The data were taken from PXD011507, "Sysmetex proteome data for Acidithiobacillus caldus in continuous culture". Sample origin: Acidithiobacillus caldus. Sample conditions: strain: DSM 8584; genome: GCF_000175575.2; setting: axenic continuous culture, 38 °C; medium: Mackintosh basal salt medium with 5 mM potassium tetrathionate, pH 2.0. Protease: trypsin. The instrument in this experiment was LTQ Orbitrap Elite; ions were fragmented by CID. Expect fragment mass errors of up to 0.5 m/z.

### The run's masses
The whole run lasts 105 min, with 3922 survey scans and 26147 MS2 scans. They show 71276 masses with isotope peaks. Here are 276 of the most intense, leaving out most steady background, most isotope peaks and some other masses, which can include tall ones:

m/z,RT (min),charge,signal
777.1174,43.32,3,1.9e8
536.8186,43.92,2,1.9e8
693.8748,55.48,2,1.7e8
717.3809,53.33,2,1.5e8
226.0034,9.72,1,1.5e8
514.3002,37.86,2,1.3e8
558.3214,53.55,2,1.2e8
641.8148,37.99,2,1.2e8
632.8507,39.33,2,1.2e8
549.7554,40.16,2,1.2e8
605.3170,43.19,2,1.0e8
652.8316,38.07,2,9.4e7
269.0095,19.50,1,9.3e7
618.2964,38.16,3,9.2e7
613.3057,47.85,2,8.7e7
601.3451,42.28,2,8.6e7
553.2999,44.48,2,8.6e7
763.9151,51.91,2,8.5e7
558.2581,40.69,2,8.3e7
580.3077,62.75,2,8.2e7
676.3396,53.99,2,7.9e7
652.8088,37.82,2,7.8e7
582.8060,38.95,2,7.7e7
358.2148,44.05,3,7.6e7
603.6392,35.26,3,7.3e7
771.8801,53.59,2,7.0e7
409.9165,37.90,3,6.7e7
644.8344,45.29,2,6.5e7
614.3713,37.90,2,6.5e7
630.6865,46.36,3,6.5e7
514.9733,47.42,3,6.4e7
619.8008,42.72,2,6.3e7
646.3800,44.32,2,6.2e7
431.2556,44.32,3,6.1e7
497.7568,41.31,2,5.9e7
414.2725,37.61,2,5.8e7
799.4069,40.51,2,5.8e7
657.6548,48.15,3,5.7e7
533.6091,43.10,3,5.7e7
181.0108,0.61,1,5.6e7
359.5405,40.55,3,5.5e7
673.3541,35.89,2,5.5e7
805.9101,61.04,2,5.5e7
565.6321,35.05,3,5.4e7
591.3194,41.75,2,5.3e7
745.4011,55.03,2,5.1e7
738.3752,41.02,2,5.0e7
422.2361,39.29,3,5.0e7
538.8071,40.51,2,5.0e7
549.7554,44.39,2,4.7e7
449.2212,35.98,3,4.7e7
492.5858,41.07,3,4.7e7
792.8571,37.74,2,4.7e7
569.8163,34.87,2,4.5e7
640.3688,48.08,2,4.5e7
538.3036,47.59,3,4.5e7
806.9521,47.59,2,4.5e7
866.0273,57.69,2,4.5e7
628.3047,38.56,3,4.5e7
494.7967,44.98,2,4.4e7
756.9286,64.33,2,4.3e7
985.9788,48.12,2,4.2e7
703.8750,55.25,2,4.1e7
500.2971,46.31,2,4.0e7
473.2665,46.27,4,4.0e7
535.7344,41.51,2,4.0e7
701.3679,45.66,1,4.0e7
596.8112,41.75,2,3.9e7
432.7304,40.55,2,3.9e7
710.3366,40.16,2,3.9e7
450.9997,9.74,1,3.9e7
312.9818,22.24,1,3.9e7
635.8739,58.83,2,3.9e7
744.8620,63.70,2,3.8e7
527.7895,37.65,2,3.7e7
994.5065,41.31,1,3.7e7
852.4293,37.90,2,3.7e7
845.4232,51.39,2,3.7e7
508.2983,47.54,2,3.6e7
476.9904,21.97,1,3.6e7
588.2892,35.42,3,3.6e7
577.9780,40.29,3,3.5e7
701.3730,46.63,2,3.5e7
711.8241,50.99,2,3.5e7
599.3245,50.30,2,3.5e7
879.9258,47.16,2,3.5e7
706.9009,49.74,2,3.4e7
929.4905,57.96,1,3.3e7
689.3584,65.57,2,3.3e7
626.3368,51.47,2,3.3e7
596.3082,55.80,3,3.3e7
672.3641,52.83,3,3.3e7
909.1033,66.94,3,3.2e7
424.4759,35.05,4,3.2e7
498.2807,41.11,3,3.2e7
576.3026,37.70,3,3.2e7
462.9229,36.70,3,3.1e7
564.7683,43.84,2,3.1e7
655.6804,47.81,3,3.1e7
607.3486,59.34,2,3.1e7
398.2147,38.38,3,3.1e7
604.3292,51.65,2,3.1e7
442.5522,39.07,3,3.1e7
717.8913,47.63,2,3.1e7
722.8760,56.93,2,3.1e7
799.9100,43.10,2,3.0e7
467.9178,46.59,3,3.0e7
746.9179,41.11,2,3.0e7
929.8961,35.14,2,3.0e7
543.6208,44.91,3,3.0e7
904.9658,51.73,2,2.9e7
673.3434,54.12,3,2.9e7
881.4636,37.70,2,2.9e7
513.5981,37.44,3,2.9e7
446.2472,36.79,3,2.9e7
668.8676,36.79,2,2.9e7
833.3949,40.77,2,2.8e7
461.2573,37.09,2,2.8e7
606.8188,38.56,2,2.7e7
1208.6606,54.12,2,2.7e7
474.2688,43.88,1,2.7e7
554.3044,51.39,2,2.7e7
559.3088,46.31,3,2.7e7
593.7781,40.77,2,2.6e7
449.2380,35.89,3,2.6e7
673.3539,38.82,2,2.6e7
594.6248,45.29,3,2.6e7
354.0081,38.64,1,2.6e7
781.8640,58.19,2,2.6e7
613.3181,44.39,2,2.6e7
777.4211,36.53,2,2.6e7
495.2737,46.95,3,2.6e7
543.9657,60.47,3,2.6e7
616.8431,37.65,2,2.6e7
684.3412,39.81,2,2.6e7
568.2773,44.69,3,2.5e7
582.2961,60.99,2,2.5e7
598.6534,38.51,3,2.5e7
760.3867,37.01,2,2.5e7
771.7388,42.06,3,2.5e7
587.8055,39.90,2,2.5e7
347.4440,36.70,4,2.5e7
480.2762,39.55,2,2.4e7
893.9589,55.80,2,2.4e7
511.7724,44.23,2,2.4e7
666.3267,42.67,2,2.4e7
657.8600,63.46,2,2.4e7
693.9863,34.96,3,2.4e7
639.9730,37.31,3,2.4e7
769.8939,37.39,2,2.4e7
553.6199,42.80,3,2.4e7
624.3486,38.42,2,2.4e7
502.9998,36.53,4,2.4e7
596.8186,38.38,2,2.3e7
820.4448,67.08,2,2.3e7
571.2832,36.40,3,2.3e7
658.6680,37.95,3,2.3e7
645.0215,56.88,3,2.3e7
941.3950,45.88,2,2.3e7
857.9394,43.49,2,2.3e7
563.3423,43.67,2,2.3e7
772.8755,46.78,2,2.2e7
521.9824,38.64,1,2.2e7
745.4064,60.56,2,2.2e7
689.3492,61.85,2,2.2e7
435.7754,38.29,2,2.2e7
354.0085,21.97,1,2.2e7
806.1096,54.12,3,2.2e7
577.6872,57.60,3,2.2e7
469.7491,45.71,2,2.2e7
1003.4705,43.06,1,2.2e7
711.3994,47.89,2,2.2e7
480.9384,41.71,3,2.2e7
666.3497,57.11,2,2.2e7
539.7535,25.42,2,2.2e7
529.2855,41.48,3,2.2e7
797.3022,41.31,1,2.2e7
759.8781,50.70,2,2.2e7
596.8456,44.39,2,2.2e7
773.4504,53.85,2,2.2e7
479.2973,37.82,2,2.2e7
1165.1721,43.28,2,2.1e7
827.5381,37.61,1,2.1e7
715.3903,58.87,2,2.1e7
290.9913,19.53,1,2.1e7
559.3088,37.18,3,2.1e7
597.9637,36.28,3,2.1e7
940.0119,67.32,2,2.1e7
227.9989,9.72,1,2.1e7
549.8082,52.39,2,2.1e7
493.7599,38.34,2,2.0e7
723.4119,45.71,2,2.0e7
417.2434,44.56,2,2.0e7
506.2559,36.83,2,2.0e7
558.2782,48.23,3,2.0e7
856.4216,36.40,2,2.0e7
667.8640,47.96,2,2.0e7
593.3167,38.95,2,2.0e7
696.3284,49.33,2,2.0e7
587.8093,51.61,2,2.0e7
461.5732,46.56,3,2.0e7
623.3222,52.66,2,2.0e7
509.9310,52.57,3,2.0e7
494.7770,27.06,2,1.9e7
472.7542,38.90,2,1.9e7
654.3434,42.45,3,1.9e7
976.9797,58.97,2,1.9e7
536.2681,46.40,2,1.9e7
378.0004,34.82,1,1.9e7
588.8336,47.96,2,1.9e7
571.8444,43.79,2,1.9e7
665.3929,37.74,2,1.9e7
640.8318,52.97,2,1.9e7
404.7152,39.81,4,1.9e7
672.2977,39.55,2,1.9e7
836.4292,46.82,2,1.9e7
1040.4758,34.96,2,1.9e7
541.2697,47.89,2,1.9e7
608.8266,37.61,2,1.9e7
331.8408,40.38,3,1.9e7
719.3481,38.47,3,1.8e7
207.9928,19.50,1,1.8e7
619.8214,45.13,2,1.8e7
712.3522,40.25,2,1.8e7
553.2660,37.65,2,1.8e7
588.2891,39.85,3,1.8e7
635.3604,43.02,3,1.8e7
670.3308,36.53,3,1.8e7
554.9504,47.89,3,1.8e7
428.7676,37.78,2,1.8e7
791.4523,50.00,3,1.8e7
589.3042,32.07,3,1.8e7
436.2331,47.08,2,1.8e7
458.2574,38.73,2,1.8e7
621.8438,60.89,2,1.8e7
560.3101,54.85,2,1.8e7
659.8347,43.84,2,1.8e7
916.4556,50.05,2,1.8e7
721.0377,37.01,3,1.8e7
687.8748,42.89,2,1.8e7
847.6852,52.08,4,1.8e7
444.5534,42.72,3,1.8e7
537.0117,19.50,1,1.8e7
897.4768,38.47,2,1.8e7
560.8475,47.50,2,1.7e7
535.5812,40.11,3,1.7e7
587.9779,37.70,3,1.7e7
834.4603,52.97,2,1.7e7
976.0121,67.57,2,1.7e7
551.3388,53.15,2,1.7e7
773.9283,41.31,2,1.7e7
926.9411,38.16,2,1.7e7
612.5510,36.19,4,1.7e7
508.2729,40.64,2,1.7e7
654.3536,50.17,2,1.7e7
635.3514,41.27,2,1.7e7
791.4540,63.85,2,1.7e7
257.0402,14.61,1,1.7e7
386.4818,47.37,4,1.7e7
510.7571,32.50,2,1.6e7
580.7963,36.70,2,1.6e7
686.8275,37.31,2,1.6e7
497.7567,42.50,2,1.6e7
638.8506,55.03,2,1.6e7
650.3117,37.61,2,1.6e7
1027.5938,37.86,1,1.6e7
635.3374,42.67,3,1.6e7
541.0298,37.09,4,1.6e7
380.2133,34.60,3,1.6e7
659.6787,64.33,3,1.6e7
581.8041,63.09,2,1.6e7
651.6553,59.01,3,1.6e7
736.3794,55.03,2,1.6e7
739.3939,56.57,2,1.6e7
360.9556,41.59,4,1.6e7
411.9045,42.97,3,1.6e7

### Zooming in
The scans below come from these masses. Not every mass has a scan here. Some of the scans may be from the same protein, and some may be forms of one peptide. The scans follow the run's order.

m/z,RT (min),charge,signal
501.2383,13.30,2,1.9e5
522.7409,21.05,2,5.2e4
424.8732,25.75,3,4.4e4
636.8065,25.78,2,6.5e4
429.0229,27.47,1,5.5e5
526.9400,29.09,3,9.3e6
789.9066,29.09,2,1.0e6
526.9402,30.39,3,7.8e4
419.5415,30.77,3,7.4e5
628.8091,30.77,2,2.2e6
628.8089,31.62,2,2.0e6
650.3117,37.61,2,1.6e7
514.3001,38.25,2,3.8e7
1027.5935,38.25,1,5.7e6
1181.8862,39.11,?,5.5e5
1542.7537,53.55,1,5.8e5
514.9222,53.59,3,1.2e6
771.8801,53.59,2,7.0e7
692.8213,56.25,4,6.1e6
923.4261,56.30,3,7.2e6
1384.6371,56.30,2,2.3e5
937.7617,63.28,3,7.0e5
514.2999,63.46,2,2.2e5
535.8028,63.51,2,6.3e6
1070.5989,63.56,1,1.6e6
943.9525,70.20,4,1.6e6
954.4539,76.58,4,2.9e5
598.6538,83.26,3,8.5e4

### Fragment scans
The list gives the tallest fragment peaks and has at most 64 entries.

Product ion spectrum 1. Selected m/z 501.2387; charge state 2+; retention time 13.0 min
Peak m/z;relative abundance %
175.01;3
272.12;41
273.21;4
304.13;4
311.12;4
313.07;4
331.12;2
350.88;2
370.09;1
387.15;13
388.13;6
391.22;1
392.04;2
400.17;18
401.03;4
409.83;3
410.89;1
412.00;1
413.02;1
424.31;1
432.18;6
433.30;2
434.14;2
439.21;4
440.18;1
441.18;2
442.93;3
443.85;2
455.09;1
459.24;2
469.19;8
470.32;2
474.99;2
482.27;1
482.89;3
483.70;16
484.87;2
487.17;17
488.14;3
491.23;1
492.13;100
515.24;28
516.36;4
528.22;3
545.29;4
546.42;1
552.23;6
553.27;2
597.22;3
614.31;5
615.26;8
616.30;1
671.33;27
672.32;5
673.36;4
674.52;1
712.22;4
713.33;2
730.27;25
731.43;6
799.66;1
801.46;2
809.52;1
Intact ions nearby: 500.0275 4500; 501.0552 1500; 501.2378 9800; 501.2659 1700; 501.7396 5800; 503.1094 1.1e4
ID: DSQGVQDPR
Probability: 99%
Runners-up: none close
From: fructose-bisphosphate aldolase (BAE30_14300, A0A1E7YSF6)
Peak annotations:
272.12: y2
313.07: b3-H2O
387.15: y3
388.13: b4
400.17: y7²⁺
459.24: a5
469.19: b5-H2O
487.17: b5
488.14: b5+i
492.13: p-H2O²⁺
515.24: y4
516.36: y4+i
614.31: y5
615.26: b6
616.30: b6+i
671.33: y6
672.32: y6+i
712.22: b7-H2O
730.27: b7
731.43: b7+i

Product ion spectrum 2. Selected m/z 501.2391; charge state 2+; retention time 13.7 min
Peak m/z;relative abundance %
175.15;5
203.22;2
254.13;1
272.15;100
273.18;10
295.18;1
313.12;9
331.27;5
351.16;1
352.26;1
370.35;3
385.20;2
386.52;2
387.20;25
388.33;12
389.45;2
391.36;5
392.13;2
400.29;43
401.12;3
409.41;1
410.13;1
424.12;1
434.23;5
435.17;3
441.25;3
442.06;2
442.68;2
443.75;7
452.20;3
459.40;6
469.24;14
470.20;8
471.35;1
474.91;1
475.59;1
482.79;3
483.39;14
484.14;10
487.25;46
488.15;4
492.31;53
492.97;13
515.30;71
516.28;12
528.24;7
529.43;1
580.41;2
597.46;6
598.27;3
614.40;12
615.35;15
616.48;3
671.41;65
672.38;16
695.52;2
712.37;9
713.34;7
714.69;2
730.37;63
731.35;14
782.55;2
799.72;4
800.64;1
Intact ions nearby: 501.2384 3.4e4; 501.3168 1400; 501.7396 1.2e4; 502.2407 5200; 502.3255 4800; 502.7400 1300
The same precursor as scan 1. The peaks in common include that scan's b6, b7, y2, y3, y4, y5, y6 and y7²⁺.
ID: DSQGVQDPR
Probability: 99%
Runners-up: none close
From: fructose-bisphosphate aldolase (BAE30_14300, A0A1E7YSF6)
Peak annotations:
272.15: y2
313.12: b3-H2O
331.27: b3
387.20: y3
400.29: y7²⁺
443.75: y8²⁺
469.24: b5-H2O
487.25: b5
488.15: b5+i
492.31: p-H2O²⁺
515.30: y4
516.28: y4+i
614.40: y5
615.35: b6
616.48: b6+i
671.41: y6
672.38: y6+i
712.37: b7-H2O
730.37: b7
731.35: b7+i

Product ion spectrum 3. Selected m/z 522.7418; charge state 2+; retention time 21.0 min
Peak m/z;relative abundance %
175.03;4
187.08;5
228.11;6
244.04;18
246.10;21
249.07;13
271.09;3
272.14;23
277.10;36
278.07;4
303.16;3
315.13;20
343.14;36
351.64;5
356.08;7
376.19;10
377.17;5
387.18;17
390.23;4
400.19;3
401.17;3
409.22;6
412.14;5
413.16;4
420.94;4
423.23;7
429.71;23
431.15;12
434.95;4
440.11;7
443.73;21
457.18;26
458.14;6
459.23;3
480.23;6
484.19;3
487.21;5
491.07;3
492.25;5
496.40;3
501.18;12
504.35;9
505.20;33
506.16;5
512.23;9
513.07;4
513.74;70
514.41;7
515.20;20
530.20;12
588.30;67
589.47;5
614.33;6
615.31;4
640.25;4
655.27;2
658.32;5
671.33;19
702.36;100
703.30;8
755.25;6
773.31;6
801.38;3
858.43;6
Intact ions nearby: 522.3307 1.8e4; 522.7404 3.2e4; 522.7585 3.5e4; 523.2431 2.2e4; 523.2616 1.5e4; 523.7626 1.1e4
Relative to scan 2, this peptide measures about 43.01 Da heavier. Recurring here: that scan's y2, y3, y4, y5, y6, y7²⁺ and y8²⁺. Shifted by that mass: that scan's b5 to 530.20, b6 to 658.32, b7 to 773.31.
ID: [Carbamyl]-DSQGVQDPR
Probability: 70%
Runners-up: none close
From: fructose-bisphosphate aldolase (BAE30_14300, A0A1E7YSF6), if the peptide is right
Peak annotations:
175.03: y1
228.11: b2-H2O
246.10: b2
249.07: y4-H2O²⁺
272.14: y2
356.08: b3-H2O
387.18: y3
400.19: y7²⁺
431.15: b4
443.73: y8²⁺
512.23: b5-H2O
513.07: b5-H2O+i
513.74: p-H2O²⁺
515.20: y4
530.20: b5
614.33: y5
640.25: b6-H2O
658.32: b6
671.33: y6
755.25: b7-H2O
773.31: b7

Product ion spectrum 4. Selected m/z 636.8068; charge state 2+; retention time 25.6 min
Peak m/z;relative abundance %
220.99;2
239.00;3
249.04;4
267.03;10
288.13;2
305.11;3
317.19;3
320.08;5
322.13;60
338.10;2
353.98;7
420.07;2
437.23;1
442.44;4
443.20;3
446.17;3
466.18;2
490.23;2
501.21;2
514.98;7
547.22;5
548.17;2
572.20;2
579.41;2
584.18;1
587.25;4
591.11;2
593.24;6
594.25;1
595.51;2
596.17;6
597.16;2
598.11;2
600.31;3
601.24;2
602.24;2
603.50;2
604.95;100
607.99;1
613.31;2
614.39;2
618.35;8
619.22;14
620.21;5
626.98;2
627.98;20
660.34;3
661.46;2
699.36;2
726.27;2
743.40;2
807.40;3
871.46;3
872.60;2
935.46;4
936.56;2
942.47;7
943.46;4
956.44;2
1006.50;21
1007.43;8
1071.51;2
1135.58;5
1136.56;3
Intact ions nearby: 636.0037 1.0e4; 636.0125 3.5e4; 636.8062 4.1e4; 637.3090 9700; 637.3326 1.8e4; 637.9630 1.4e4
ID: HEAQM[Oxidation]LTEAAR
Probability: 99%
Runners-up: none close
From: fructose-bisphosphate aldolase (BAE30_14300, A0A1E7YSF6)
Peak annotations:
249.04: b2-H2O
267.03: b2
317.19: y3
320.08: b3-H2O
446.17: y4
466.18: b4
547.22: y5
548.17: y5+i
596.17: b5-NH3
597.16: b5-NH3+i
627.98: p-H2O²⁺
660.34: y6
661.46: y6+i
726.27: b6
807.40: y7
935.46: y8
936.56: y8+i
956.44: b8
1006.50: y9
1007.43: y9+i
1135.58: y10
1136.56: y10+i

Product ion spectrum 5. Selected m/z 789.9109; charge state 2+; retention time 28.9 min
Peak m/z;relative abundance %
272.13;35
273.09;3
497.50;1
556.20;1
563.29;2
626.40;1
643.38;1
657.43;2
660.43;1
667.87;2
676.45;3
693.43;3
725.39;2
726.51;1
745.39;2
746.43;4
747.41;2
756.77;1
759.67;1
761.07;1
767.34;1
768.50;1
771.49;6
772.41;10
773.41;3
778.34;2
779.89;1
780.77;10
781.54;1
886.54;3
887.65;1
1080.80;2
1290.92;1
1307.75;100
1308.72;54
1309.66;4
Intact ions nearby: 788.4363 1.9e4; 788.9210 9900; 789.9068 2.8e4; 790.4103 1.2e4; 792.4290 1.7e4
ID: INPPRDSQGVQDPR
Probability: 75%
Runners-up: none close
From: fructose-bisphosphate aldolase (BAE30_14300, A0A1E7YSF6), if the peptide is right
Peak annotations:
272.13: y2
676.45: b6-NH3
693.43: b6
780.77: p-H2O²⁺
886.54: y8
887.65: y8+i
1307.75: b12
1308.72: b12+i

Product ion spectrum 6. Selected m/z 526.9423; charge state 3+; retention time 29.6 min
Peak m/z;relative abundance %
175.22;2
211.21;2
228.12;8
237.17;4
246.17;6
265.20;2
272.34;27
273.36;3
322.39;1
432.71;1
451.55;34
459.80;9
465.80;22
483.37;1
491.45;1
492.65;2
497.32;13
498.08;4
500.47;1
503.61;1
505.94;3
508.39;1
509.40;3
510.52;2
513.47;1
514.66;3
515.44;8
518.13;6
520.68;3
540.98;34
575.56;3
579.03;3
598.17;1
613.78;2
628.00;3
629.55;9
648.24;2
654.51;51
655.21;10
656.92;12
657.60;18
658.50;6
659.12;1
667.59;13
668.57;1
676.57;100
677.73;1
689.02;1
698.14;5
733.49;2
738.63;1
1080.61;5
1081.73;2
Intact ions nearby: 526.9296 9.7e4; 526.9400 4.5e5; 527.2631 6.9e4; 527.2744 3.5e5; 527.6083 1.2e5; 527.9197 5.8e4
ID: INPPRDSQGVQDPR
Probability: 99%
Runners-up: none close
From: fructose-bisphosphate aldolase (BAE30_14300, A0A1E7YSF6)
Peak annotations:
228.12: b2
272.34: y2
451.55: y12³⁺
497.32: y4-H2O
515.44: y4
628.00: y11²⁺
654.51: b12²⁺
667.59: y12-H2O²⁺
676.57: y12²⁺

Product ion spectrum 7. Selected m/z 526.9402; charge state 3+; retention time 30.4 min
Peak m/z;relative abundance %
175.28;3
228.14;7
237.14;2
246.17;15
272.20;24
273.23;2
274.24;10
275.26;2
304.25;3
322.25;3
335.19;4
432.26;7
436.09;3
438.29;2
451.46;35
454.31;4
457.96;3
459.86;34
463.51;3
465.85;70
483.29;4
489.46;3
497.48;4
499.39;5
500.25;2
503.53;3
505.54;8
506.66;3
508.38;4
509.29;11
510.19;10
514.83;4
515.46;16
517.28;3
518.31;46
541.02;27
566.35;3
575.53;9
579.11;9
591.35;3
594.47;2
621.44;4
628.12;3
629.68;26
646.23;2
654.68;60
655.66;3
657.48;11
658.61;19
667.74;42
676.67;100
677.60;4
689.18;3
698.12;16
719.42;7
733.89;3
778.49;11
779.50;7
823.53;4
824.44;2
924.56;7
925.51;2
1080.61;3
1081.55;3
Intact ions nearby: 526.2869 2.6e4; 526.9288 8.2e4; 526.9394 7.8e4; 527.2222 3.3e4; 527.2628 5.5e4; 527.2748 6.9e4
Same precursor as scan 6. The peaks in common include that scan's b2, b12²⁺, y2, y4, y12²⁺ and y12³⁺.
ID: INPPRDSQGVQDPR
Probability: 98%
Runners-up: none close
From: fructose-bisphosphate aldolase (BAE30_14300, A0A1E7YSF6)
Peak annotations:
175.28: y1
228.14: b2
272.20: y2
451.46: y12³⁺
515.46: y4
579.11: y10²⁺
654.68: b12²⁺
676.67: y12²⁺

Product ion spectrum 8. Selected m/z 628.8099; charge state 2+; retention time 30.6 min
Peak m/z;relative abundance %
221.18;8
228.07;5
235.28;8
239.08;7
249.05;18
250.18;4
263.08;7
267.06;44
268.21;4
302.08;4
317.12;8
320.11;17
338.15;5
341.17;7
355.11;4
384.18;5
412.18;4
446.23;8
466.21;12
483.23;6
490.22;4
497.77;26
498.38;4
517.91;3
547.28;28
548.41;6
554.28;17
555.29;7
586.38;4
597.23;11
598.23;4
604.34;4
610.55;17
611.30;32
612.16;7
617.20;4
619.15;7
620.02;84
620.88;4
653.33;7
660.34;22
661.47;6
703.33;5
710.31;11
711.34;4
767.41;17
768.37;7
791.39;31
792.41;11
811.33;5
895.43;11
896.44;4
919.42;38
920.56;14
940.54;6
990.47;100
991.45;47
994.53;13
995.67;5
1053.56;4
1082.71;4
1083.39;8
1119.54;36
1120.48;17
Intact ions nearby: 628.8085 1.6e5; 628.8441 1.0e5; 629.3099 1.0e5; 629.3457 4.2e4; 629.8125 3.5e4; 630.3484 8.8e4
Compared with scan 4, the neutral mass is about 15.99 Da lighter. The peaks in common include that scan's b2, b4, y3, y4, y5 and y6. Moved by the same mass: scan 4's b6 to 710.31, b8 to 940.54, y7 to 791.39, y8 to 919.42, y9 to 990.47.
ID: HEAQMLTEAAR
Probability: 99%
Runners-up: none close
From: fructose-bisphosphate aldolase (BAE30_14300, A0A1E7YSF6)
Peak annotations:
228.07: y2-H2O
239.08: a2
249.05: b2-H2O
267.06: b2
317.12: y3
320.11: b3-H2O
338.15: b3
446.23: y4
466.21: b4
547.28: y5
548.41: y5+i
597.23: b5
598.23: b5+i
620.02: p-H2O²⁺
660.34: y6
661.47: y6+i
710.31: b6
711.34: b6+i
791.39: y7
792.41: y7+i
811.33: b7
919.42: y8
920.56: y8+i
940.54: b8
990.47: y9
991.45: y9+i
1119.54: y10
1120.48: y10+i

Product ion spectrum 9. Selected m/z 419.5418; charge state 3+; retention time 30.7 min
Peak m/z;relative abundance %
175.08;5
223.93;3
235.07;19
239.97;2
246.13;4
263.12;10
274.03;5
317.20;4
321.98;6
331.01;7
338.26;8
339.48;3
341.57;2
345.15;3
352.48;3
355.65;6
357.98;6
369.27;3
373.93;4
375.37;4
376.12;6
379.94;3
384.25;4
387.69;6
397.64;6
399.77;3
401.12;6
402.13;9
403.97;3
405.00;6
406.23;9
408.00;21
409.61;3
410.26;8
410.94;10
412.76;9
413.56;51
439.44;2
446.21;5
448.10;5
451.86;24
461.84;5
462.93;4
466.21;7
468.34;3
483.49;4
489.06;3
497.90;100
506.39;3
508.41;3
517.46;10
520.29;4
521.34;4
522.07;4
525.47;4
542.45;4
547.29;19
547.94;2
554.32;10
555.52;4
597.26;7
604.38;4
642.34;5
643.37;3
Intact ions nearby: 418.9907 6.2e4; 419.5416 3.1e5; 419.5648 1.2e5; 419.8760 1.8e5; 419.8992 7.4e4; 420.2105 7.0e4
The same neutral mass as scan 8, at another charge and at about the same time. The peaks in common include that scan's b3, b4, b5, y3, y4 and y5.
ID: HEAQMLTEAAR
Probability: 99%
Runners-up: none close
From: fructose-bisphosphate aldolase (BAE30_14300, A0A1E7YSF6)
Peak annotations:
175.08: y1
246.13: y2
317.20: y3
338.26: b3
406.23: b7²⁺
413.56: p-H2O³⁺
446.21: y4
466.21: b4
547.29: y5
597.26: b5

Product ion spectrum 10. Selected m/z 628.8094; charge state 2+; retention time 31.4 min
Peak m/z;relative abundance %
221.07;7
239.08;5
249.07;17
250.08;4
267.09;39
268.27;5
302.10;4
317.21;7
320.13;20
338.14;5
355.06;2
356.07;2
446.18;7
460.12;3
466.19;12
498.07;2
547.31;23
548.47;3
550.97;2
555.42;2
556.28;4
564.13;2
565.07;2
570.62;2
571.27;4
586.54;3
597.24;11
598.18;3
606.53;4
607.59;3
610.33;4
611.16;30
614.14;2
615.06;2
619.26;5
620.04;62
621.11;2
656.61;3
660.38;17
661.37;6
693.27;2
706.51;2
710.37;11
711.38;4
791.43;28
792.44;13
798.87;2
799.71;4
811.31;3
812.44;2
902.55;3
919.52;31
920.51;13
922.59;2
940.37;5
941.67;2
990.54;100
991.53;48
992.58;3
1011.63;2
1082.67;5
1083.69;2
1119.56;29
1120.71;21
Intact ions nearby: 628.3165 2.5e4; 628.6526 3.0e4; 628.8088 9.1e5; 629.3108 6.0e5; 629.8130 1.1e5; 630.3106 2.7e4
Same neutral mass as scan 9, at another charge. Shared peaks include scan 9's b3, b4, b5, y3, y4 and y5.
ID: HEAQMLTEAAR
Probability: 99%
Runners-up: none close
From: fructose-bisphosphate aldolase (BAE30_14300, A0A1E7YSF6)
Peak annotations:
239.08: a2
249.07: b2-H2O
267.09: b2
317.21: y3
320.13: b3-H2O
338.14: b3
446.18: y4
466.19: b4
547.31: y5
548.47: y5+i
597.24: b5
598.18: b5+i
620.04: p-H2O²⁺
660.38: y6
661.37: y6+i
693.27: b6-NH3
710.37: b6
711.38: b6+i
791.43: y7
792.44: y7+i
811.31: b7
902.55: y8-NH3
919.52: y8
920.51: y8+i
940.37: b8
990.54: y9
991.53: y9+i
1119.56: y10
1120.71: y10+i

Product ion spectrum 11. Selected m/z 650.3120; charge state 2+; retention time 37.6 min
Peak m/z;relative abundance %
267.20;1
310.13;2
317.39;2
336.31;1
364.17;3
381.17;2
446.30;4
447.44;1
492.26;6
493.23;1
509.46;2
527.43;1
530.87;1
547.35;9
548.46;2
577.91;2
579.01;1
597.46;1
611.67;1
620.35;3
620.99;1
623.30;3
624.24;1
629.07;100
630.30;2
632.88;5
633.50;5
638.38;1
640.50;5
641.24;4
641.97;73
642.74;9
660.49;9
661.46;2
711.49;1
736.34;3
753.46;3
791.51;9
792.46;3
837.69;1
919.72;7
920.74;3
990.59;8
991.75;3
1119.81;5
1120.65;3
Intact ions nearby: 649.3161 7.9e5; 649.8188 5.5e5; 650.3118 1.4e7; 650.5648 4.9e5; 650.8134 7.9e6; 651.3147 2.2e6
Relative to scan 8, this peptide measures about 43.00 Da heavier. Shared peaks include that scan's y3, y4, y5, y6, y7, y8 and y9. Moved by the same mass: scan 8's b2 to 310.13, b4 to 509.46, b5 to 640.50, b6 to 753.46.
ID: [Carbamyl]-HEAQMLTEAAR
Probability: 85%
Runners-up: none close
From: fructose-bisphosphate aldolase (BAE30_14300, A0A1E7YSF6)
Peak annotations:
310.13: b2
317.39: y3
446.30: y4
447.44: y4+i
492.26: b4-NH3
493.23: b4-NH3+i
509.46: b4
547.35: y5
548.46: y5+i
623.30: b5-NH3
624.24: b5-NH3+i
640.50: b5
660.49: y6
661.46: y6+i
736.34: b6-NH3
753.46: b6
791.51: y7
792.46: y7+i
919.72: y8
920.74: y8+i
990.59: y9
991.75: y9+i

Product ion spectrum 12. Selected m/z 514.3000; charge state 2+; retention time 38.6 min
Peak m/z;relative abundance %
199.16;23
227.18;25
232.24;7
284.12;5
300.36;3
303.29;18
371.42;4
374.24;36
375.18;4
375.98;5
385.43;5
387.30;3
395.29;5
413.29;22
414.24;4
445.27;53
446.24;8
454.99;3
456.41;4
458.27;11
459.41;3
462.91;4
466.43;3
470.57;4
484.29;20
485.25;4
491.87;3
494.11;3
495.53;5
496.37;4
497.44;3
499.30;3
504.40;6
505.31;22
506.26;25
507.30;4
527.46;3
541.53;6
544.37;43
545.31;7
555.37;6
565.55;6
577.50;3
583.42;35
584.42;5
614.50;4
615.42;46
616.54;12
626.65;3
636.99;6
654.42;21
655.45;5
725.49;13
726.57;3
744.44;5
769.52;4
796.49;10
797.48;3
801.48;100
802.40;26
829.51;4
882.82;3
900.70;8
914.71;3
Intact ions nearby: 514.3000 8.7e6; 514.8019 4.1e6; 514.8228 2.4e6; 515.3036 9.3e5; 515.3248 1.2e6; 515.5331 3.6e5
ID: LLGEAVAAAGR
Probability: 99%
Runners-up: none close
From: fructose-bisphosphate aldolase (BAE30_14300, A0A1E7YSF6)
Peak annotations:
199.16: a2
227.18: b2
232.24: y2
303.29: y3
374.24: y4
375.18: y4+i
395.29: b4-H2O
413.29: b4
414.24: b4+i
445.27: y5
446.24: y5+i
484.29: b5
485.25: b5+i
505.31: p-H2O²⁺
544.37: y6
545.31: y6+i
555.37: a6
583.42: b6
584.42: b6+i
615.42: y7
616.54: y7+i
654.42: b7
655.45: b7+i
725.49: b8
726.57: b8+i
744.44: y8
796.49: b9
797.48: b9+i
801.48: y9
802.40: y9+i

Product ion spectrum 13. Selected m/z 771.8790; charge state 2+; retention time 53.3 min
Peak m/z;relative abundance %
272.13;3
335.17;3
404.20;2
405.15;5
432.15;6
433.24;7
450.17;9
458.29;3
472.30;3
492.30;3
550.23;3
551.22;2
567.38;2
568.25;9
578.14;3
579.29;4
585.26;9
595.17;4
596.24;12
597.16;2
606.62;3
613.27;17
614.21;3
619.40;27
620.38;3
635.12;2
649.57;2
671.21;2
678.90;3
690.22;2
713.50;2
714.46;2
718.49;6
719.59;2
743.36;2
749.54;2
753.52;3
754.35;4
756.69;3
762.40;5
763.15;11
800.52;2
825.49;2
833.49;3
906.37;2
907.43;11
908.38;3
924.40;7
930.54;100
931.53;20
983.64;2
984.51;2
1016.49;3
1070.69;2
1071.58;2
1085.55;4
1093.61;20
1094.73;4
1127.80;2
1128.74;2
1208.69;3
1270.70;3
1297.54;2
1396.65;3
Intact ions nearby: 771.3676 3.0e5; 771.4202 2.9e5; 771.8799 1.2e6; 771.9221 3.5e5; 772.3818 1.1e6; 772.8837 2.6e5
ID: YGNDYPDVPYLVK
Probability: 99%
Runners-up: none close
From: fructose-bisphosphate aldolase (BAE30_14300, A0A1E7YSF6)
Peak annotations:
335.17: b3
432.15: b4-H2O
433.24: b4-NH3
450.17: b4
585.26: a5
595.17: b5-H2O
596.24: b5-NH3
597.16: b5-NH3+i
613.27: b5
614.21: b5+i
619.40: y5
620.38: y5+i
718.49: y6
719.59: y6+i
763.15: p-H2O²⁺
833.49: y7
906.37: b8-H2O
907.43: b8-NH3
908.38: b8-NH3+i
924.40: b8
930.54: y8
931.53: y8+i
1093.61: y9
1094.73: y9+i
1208.69: y10
1297.54: b11
1396.65: b12

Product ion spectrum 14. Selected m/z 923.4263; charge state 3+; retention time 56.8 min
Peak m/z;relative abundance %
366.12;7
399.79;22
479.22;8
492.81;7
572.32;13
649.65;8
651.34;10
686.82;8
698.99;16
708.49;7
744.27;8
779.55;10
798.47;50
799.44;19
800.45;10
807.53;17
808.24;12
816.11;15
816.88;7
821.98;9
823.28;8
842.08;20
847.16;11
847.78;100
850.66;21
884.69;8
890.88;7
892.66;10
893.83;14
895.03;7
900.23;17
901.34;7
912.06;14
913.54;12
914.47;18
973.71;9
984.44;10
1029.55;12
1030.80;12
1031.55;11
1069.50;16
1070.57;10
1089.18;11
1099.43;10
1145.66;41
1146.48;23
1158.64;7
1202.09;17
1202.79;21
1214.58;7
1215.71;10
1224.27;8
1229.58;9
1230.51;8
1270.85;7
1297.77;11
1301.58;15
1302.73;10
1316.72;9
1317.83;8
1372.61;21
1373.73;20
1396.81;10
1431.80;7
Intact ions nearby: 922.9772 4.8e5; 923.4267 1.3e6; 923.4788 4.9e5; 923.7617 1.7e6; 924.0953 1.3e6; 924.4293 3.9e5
ID: VEHLNDDFVGGNVASDDADPEHLFR
Probability: 99%
Runners-up: none close
From: fructose-bisphosphate aldolase (BAE30_14300, A0A1E7YSF6)
Peak annotations:
366.12: b3
399.79: y6²⁺
479.22: b4
492.81: y8²⁺
572.32: y4
651.34: y11²⁺
686.82: y12²⁺
698.99: b13²⁺
708.49: b6
798.47: y6
799.44: y6+i
821.98: y15²⁺
823.28: b7
847.78: y23³⁺
850.66: y16²⁺
890.88: y17-H2O²⁺
900.23: y17²⁺
913.54: y7
973.71: y18²⁺
984.44: y8
1069.50: b9
1070.57: b9+i
1099.43: y9 or b21²⁺
1145.66: y21²⁺
1158.64: b22-H2O²⁺
1202.09: y22²⁺
1214.58: y10
1224.27: b23²⁺
1270.85: y23²⁺
1297.77: b24²⁺
1301.58: y11
1302.73: y11+i
1372.61: y12
1373.73: y12+i

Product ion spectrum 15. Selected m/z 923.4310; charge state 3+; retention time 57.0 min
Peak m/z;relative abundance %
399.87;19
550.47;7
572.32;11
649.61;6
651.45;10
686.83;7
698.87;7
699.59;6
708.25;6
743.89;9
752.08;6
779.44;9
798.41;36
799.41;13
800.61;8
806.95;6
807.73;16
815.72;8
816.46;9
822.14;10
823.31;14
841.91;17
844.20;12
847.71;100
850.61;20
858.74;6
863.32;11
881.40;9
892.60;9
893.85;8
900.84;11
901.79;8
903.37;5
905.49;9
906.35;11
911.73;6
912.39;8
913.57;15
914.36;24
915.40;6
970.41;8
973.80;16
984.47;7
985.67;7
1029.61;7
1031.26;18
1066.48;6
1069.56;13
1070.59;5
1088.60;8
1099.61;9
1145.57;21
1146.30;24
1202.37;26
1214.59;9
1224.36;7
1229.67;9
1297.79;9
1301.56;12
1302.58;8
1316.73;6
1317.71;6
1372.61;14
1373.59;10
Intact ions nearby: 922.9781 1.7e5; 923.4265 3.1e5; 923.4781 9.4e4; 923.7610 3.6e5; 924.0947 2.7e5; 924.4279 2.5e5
The same precursor as scan 14 and at about the same time. Shared peaks include scan 14's y12, y12²⁺, y15²⁺, y16²⁺, y18²⁺, y21²⁺, y22²⁺ and y23³⁺.
ID: VEHLNDDFVGGNVASDDADPEHLFR
Probability: 99%
Runners-up: none close
From: fructose-bisphosphate aldolase (BAE30_14300, A0A1E7YSF6)
Peak annotations:
399.87: y6²⁺
550.47: y9²⁺
572.32: y4
651.45: y11²⁺
686.83: y12²⁺
698.87: b13²⁺
708.25: b6
798.41: y6
799.41: y6+i
816.46: b23³⁺
822.14: y15²⁺
823.31: b7
847.71: y23³⁺
850.61: y16²⁺
913.57: y7
970.41: b8
973.80: y18²⁺
984.47: y8
1031.26: y19²⁺
1069.56: b9
1070.59: b9+i
1088.60: y20²⁺
1145.57: y21²⁺
1202.37: y22²⁺
1214.59: y10
1297.79: b24²⁺
1301.56: y11
1302.58: y11+i
1372.61: y12
1373.59: y12+i

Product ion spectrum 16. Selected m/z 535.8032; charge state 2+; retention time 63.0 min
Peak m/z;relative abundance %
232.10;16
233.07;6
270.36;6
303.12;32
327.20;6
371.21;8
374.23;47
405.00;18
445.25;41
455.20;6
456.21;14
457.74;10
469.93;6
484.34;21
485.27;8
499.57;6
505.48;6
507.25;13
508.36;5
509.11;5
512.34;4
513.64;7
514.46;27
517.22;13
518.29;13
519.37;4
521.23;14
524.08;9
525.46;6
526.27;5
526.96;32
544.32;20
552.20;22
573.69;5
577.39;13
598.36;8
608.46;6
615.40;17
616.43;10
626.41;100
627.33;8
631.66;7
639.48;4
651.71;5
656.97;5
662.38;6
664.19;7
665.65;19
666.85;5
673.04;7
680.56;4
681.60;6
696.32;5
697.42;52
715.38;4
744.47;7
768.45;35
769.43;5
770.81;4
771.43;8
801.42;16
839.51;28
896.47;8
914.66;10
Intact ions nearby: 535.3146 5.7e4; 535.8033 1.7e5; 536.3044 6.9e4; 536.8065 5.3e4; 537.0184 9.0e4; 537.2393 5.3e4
Relative to scan 12, this peptide measures about 43.01 Da heavier. Recurring here: scan 12's y2, y3, y4, y5, y6, y7, y8 and y9. Shifted by that mass: scan 12's b4 to 456.21, b6 to 626.41, b7 to 697.42, b8 to 768.45, b9 to 839.51.
ID: [Carbamyl]-LLGEAVAAAGR
Probability: 90%
Runners-up: none close
From: fructose-bisphosphate aldolase (BAE30_14300, A0A1E7YSF6)
Peak annotations:
232.10: y2
303.12: y3
327.20: b3
374.23: y4
445.25: y5
456.21: b4
457.74: y10²⁺
526.96: p-H2O²⁺
544.32: y6
615.40: y7
626.41: b6
627.33: b6+i
697.42: b7
744.47: y8
768.45: b8
769.43: b8+i
801.42: y9
839.51: b9
914.66: y10

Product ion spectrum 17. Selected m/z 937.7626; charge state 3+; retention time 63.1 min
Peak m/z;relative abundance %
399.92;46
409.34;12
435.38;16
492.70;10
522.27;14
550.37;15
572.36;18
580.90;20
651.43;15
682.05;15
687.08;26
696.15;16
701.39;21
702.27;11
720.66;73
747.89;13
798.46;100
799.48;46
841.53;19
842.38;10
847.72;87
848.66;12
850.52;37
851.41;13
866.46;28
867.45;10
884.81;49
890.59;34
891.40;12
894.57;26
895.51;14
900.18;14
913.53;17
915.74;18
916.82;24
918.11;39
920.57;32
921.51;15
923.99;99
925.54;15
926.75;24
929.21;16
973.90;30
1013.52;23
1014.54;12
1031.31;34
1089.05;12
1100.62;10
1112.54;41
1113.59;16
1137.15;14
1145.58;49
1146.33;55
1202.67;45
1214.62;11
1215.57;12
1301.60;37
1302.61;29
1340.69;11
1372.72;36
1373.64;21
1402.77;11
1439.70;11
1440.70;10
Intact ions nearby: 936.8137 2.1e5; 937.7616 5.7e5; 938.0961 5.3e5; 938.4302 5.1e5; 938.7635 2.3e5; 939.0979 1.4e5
Against scan 15, this peptide measures about 42.99 Da heavier. Shared peaks include that scan's y11²⁺, y12, y12²⁺, y16²⁺, y18²⁺, y19²⁺, y21²⁺ and y23³⁺. Moved by the same mass, divided by the ion's charge: scan 15's b7 to 866.46, b8 to 1013.52, b9 to 1112.54, b13²⁺ to 720.66.
ID: [Carbamyl]-VEHLNDDFVGGNVASDDADPEHLFR
Probability: 80%
Runners-up: none close
From: fructose-bisphosphate aldolase (BAE30_14300, A0A1E7YSF6), if the peptide is right
Peak annotations:
399.92: y6²⁺
409.34: b3
435.38: y3
522.27: b4
550.37: y9²⁺
572.36: y4
651.43: y11²⁺
687.08: y12²⁺
701.39: y5
702.27: y5+i
720.66: b13²⁺
798.46: y6
841.53: y16-H2O²⁺ or y23-H2O³⁺
847.72: y23³⁺
850.52: y16²⁺
866.46: b7
867.45: b7+i
890.59: y24³⁺
900.18: y17²⁺
913.53: y7
973.90: y18²⁺
1013.52: b8
1014.54: b8+i
1031.31: y19²⁺
1112.54: b9
1113.59: b9+i
1145.58: y21²⁺
1214.62: y10
1301.60: y11
1302.61: y11+i
1340.69: b12
1372.72: y12
1373.64: y12+i
1439.70: b13
1440.70: b13+i

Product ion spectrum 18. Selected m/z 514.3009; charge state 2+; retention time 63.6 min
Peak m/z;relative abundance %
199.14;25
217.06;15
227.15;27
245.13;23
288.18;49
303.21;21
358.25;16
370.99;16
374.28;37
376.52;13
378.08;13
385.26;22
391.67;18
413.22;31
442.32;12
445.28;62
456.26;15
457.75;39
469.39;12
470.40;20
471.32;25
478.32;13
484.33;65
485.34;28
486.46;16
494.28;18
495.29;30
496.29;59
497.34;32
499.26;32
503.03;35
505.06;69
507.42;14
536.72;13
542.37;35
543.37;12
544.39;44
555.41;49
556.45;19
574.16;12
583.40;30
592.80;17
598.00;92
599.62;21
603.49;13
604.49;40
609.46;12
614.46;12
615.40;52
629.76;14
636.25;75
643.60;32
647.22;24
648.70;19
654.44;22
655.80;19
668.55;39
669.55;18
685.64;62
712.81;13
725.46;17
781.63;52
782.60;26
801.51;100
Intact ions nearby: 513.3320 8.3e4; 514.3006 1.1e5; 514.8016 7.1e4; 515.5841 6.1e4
The same precursor as scan 12, but 25 min later. The peaks in common include scan 12's b7, b8, y3, y4, y5, y6, y7 and y9.
ID: LLGEAVAAAGR
Probability: 99%
Runners-up: none close
From: fructose-bisphosphate aldolase (BAE30_14300, A0A1E7YSF6)
Peak annotations:
199.14: a2
227.15: b2
303.21: y3
374.28: y4
385.26: a4
413.22: b4
445.28: y5
457.75: y10²⁺
484.33: b5
485.34: b5+i
505.06: p-H2O²⁺
544.39: y6
583.40: b6
615.40: y7
654.44: b7
725.46: b8
801.51: y9

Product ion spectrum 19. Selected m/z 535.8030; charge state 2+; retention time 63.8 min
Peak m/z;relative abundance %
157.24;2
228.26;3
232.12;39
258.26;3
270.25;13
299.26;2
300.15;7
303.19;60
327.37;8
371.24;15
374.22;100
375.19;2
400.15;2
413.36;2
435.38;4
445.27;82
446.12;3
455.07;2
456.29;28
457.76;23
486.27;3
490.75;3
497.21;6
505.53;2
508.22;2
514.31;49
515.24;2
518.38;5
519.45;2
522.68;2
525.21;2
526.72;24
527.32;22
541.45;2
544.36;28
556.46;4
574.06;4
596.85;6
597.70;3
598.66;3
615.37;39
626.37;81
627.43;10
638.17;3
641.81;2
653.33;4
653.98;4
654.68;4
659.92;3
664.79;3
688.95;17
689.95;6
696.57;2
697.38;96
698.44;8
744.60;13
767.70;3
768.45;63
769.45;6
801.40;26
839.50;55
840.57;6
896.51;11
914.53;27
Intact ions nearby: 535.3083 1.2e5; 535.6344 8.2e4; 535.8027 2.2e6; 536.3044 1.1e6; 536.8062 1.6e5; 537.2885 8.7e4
The same precursor as scan 16. The peaks in common include that scan's y4, y5, y6, y7, y8, y9, y10 and y10²⁺.
ID: [Carbamyl]-LLGEAVAAAGR
Probability: 90%
Runners-up: none close
From: fructose-bisphosphate aldolase (BAE30_14300, A0A1E7YSF6)
Peak annotations:
232.12: y2
270.25: b2
299.26: a3
303.19: y3
327.37: b3
374.22: y4
375.19: y4+i
445.27: y5
446.12: y5+i
456.29: b4
457.76: y10²⁺
526.72: p-H2O²⁺
544.36: y6
615.37: y7
626.37: b6
627.43: b6+i
697.38: b7
698.44: b7+i
744.60: y8
768.45: b8
769.45: b8+i
801.40: y9
839.50: b9
840.57: b9+i
896.51: b10
914.53: y10

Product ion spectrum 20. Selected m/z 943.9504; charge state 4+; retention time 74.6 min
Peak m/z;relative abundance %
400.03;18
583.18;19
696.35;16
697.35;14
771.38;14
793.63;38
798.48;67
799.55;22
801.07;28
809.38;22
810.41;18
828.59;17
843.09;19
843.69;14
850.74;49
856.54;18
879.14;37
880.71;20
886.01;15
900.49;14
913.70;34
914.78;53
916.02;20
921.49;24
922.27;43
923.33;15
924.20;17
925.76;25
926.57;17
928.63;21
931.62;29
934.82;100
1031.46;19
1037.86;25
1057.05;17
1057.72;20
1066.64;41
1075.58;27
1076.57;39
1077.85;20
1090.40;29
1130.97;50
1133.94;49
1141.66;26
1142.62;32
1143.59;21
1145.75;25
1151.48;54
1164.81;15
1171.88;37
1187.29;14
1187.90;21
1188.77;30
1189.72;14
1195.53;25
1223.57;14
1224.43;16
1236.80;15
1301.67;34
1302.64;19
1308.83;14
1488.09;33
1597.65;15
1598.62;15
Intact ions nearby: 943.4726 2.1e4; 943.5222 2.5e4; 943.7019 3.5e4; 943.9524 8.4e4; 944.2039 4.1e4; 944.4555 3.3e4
Relative to scan 15, the neutral mass is about 1004.50 Da heavier. Recurring here: scan 15's y6, y6²⁺, y7, y11 and y19²⁺.
ID: LFLMAGDQKVEHLNDDFVGGN[Deamidated]VASDDADPEHLFR
Probability: 65%
Runners-up: LFLMAGDQKVEHLN[Deamidated]DDFVGGNVASDDADPEHLFR - 10%; LFLMAGDQ[Deamidated]KVEHLNDDFVGGNVASDDADPEHLFR - 5%
From: fructose-bisphosphate aldolase (BAE30_14300, A0A1E7YSF6), if the peptide is right
Peak annotations (first sequence):
400.03: y6²⁺
798.48: y6
799.55: y6+i
856.54: b15²⁺
900.49: y17²⁺
913.70: y7
924.20: y25³⁺
1031.46: y19²⁺
1066.64: y29³⁺
1090.40: y30³⁺
1133.94: y31³⁺
1142.62: b21-H2O²⁺
1151.48: b21²⁺ or b32³⁺
1171.88: y32³⁺
1236.80: b23²⁺
1301.67: y11
1302.64: y11+i
1488.09: b28²⁺

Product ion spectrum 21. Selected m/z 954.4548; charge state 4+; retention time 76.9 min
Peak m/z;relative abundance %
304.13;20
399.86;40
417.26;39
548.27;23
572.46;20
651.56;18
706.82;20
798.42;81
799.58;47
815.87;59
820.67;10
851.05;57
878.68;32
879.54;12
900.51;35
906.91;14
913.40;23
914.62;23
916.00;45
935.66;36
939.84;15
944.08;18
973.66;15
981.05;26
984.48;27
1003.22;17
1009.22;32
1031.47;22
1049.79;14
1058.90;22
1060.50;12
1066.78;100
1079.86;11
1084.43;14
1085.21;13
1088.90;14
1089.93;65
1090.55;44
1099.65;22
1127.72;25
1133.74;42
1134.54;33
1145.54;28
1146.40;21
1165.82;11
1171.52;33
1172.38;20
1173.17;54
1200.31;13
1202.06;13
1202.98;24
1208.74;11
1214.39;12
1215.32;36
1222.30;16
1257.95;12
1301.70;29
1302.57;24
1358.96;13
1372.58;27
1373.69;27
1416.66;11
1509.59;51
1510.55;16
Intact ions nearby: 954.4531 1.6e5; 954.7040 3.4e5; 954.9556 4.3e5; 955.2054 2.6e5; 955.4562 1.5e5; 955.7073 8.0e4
Against scan 15, this peptide measures about 1046.52 Da heavier. The peaks in common include that scan's y7, y8, y11²⁺, y12, y18²⁺, y20²⁺, y21²⁺ and y22²⁺. Moved by the same mass, divided by the ion's charge: scan 15's b13²⁺ to 1222.30 (b22²⁺ here).
ID: [Carbamyl]-LFLMAGDQKVEHLNDDFVGGNVASDDADPEHLFR
Probability: 85%
Runners-up: none close
From: fructose-bisphosphate aldolase (BAE30_14300, A0A1E7YSF6)
Peak annotations:
304.13: b2
399.86: y6²⁺
417.26: b3
548.27: b4
572.46: y4
651.56: y11²⁺
706.82: b12²⁺
798.42: y6
799.58: y6+i
820.67: b14²⁺
913.40: y7
935.66: b16²⁺
973.66: y18²⁺
984.48: y8
1009.22: b17²⁺
1058.90: b18²⁺
1088.90: y20²⁺
1089.93: y30³⁺
1099.65: y9
1127.72: b31³⁺ or y31-H2O³⁺
1133.74: y31³⁺
1145.54: y21²⁺
1171.52: y32³⁺
1202.06: y22²⁺
1222.30: b22²⁺
1257.95: b23²⁺
1358.96: b25²⁺
1372.58: y12
1373.69: y12+i
1509.59: b28²⁺

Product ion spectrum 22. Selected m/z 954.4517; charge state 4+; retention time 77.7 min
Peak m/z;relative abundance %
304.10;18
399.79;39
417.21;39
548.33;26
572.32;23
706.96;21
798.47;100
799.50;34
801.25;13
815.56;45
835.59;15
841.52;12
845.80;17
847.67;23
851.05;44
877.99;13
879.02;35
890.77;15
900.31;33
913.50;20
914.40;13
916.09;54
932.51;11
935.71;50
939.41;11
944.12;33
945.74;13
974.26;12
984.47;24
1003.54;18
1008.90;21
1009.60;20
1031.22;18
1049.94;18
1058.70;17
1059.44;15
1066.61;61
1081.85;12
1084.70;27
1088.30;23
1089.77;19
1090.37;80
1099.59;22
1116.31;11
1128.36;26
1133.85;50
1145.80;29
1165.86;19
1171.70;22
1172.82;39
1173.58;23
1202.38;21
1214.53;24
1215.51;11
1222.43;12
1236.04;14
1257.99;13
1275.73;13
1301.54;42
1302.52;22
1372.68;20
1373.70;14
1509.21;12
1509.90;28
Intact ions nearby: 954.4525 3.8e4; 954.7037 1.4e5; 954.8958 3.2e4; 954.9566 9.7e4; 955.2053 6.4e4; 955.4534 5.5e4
The same precursor as scan 21. Shared peaks include that scan's y6²⁺, y7, y8, y9, y12, y21²⁺, y22²⁺ and y31³⁺.
ID: [Carbamyl]-LFLMAGDQKVEHLNDDFVGGNVASDDADPEHLFR
Probability: 85%
Runners-up: none close
From: fructose-bisphosphate aldolase (BAE30_14300, A0A1E7YSF6)
Peak annotations:
304.10: b2
399.79: y6²⁺
417.21: b3
548.33: b4
572.32: y4
706.96: b12²⁺
798.47: y6
799.50: y6+i
847.67: y23³⁺
877.99: b15²⁺
900.31: y17²⁺
913.50: y7
914.40: y7+i
935.71: b16²⁺
984.47: y8
1008.90: b17²⁺ or y27³⁺
1031.22: y19²⁺
1058.70: b18²⁺
1081.85: b30³⁺
1099.59: y9
1133.85: y31³⁺
1145.80: y21²⁺
1172.82: b21²⁺
1202.38: y22²⁺
1214.53: y10
1215.51: y10+i
1222.43: b22²⁺
1257.99: b23²⁺
1275.73: b11
1301.54: y11
1302.52: y11+i
1372.68: y12
1373.70: y12+i
1509.21: b28²⁺

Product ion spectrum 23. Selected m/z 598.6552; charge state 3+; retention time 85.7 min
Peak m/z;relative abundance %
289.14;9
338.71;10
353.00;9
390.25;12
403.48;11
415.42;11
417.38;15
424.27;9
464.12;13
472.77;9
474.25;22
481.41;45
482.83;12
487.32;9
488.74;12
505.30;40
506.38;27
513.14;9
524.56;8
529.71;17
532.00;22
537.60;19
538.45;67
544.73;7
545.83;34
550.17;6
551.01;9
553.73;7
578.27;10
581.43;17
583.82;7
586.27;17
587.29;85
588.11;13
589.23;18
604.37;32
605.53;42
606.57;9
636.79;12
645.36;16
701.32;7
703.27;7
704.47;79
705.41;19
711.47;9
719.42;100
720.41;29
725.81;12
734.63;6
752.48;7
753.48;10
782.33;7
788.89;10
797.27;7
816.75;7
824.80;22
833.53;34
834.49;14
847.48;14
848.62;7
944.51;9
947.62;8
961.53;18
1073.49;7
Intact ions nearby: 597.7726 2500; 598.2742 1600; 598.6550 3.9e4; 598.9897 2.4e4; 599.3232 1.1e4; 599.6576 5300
ID: AIHAIVVENQDVDTAAK
Probability: 99%
Runners-up: none close
From: fructose-bisphosphate aldolase (BAE30_14300, A0A1E7YSF6)
Peak annotations:
289.14: y3
353.00: b7²⁺
390.25: y4
415.42: y8-H2O²⁺
417.38: b8²⁺
424.27: y8²⁺
474.25: b9²⁺
481.41: y9²⁺
487.32: y5-H2O
505.30: y5
538.45: b10²⁺
545.83: y10²⁺
604.37: y6
605.53: b6
606.57: b6+i
704.47: b7
705.41: b7+i
719.42: y7
720.41: y7+i
753.48: b14²⁺
788.89: b15²⁺
824.80: b16²⁺
833.53: b8
834.49: b8+i
847.48: y8
848.62: y8+i
944.51: y9-NH3
947.62: b9
961.53: y9
1073.49: y10-NH3

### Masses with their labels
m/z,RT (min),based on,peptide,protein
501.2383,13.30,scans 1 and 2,DSQGVQDPR,fructose-bisphosphate aldolase (A0A1E7YSF6)
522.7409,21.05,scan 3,[Carbamyl]-DSQGVQDPR (uncertain),"fructose-bisphosphate aldolase (A0A1E7YSF6), if the peptide is right"
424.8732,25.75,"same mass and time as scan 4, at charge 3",HEAQM[Oxidation]LTEAAR,fructose-bisphosphate aldolase (A0A1E7YSF6)
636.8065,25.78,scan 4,HEAQM[Oxidation]LTEAAR,fructose-bisphosphate aldolase (A0A1E7YSF6)
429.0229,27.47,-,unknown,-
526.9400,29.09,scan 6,INPPRDSQGVQDPR,fructose-bisphosphate aldolase (A0A1E7YSF6)
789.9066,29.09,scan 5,INPPRDSQGVQDPR (uncertain),"fructose-bisphosphate aldolase (A0A1E7YSF6), if the peptide is right"
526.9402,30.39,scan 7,INPPRDSQGVQDPR,fructose-bisphosphate aldolase (A0A1E7YSF6)
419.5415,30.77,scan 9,HEAQMLTEAAR,fructose-bisphosphate aldolase (A0A1E7YSF6)
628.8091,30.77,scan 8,HEAQMLTEAAR,fructose-bisphosphate aldolase (A0A1E7YSF6)
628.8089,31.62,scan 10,HEAQMLTEAAR,fructose-bisphosphate aldolase (A0A1E7YSF6)
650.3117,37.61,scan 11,[Carbamyl]-HEAQMLTEAAR,fructose-bisphosphate aldolase (A0A1E7YSF6)
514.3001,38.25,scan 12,LLGEAVAAAGR,fructose-bisphosphate aldolase (A0A1E7YSF6)
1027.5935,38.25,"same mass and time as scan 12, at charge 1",LLGEAVAAAGR,fructose-bisphosphate aldolase (A0A1E7YSF6)
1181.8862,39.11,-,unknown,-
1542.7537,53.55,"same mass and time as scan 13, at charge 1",YGNDYPDVPYLVK,fructose-bisphosphate aldolase (A0A1E7YSF6)
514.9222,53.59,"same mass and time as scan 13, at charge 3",YGNDYPDVPYLVK,fructose-bisphosphate aldolase (A0A1E7YSF6)
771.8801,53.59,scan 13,YGNDYPDVPYLVK,fructose-bisphosphate aldolase (A0A1E7YSF6)
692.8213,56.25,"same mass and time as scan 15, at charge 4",VEHLNDDFVGGNVASDDADPEHLFR,fructose-bisphosphate aldolase (A0A1E7YSF6)
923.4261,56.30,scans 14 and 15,VEHLNDDFVGGNVASDDADPEHLFR,fructose-bisphosphate aldolase (A0A1E7YSF6)
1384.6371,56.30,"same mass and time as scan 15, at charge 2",VEHLNDDFVGGNVASDDADPEHLFR,fructose-bisphosphate aldolase (A0A1E7YSF6)
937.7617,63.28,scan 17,[Carbamyl]-VEHLNDDFVGGNVASDDADPEHLFR (uncertain),"fructose-bisphosphate aldolase (A0A1E7YSF6), if the peptide is right"
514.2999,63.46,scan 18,LLGEAVAAAGR,fructose-bisphosphate aldolase (A0A1E7YSF6)
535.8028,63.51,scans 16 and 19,[Carbamyl]-LLGEAVAAAGR,fructose-bisphosphate aldolase (A0A1E7YSF6)
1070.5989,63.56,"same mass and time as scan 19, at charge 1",[Carbamyl]-LLGEAVAAAGR,fructose-bisphosphate aldolase (A0A1E7YSF6)
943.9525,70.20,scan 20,LFLMAGDQKVEHLNDDFVGGN[Deamidated]VASDDADPEHLFR (uncertain),"fructose-bisphosphate aldolase (A0A1E7YSF6), if the peptide is right"
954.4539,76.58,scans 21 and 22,[Carbamyl]-LFLMAGDQKVEHLNDDFVGGNVASDDADPEHLFR,fructose-bisphosphate aldolase (A0A1E7YSF6)
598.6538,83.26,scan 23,AIHAIVVENQDVDTAAK,fructose-bisphosphate aldolase (A0A1E7YSF6)

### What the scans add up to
- Scans 1, 2, 4, 6, 7, 8, 9, 10, 11, 12, 13, 14, 15, 16, 18, 19, 21, 22 and 23: 8 peptides of fructose-bisphosphate aldolase (BAE30_14300, A0A1E7YSF6). These scans cover residues 34-67, 87-99, 149-159, 209-233 and 285-301 of its 307 residues. Scans 3, 5, 17 and 20 may belong here too.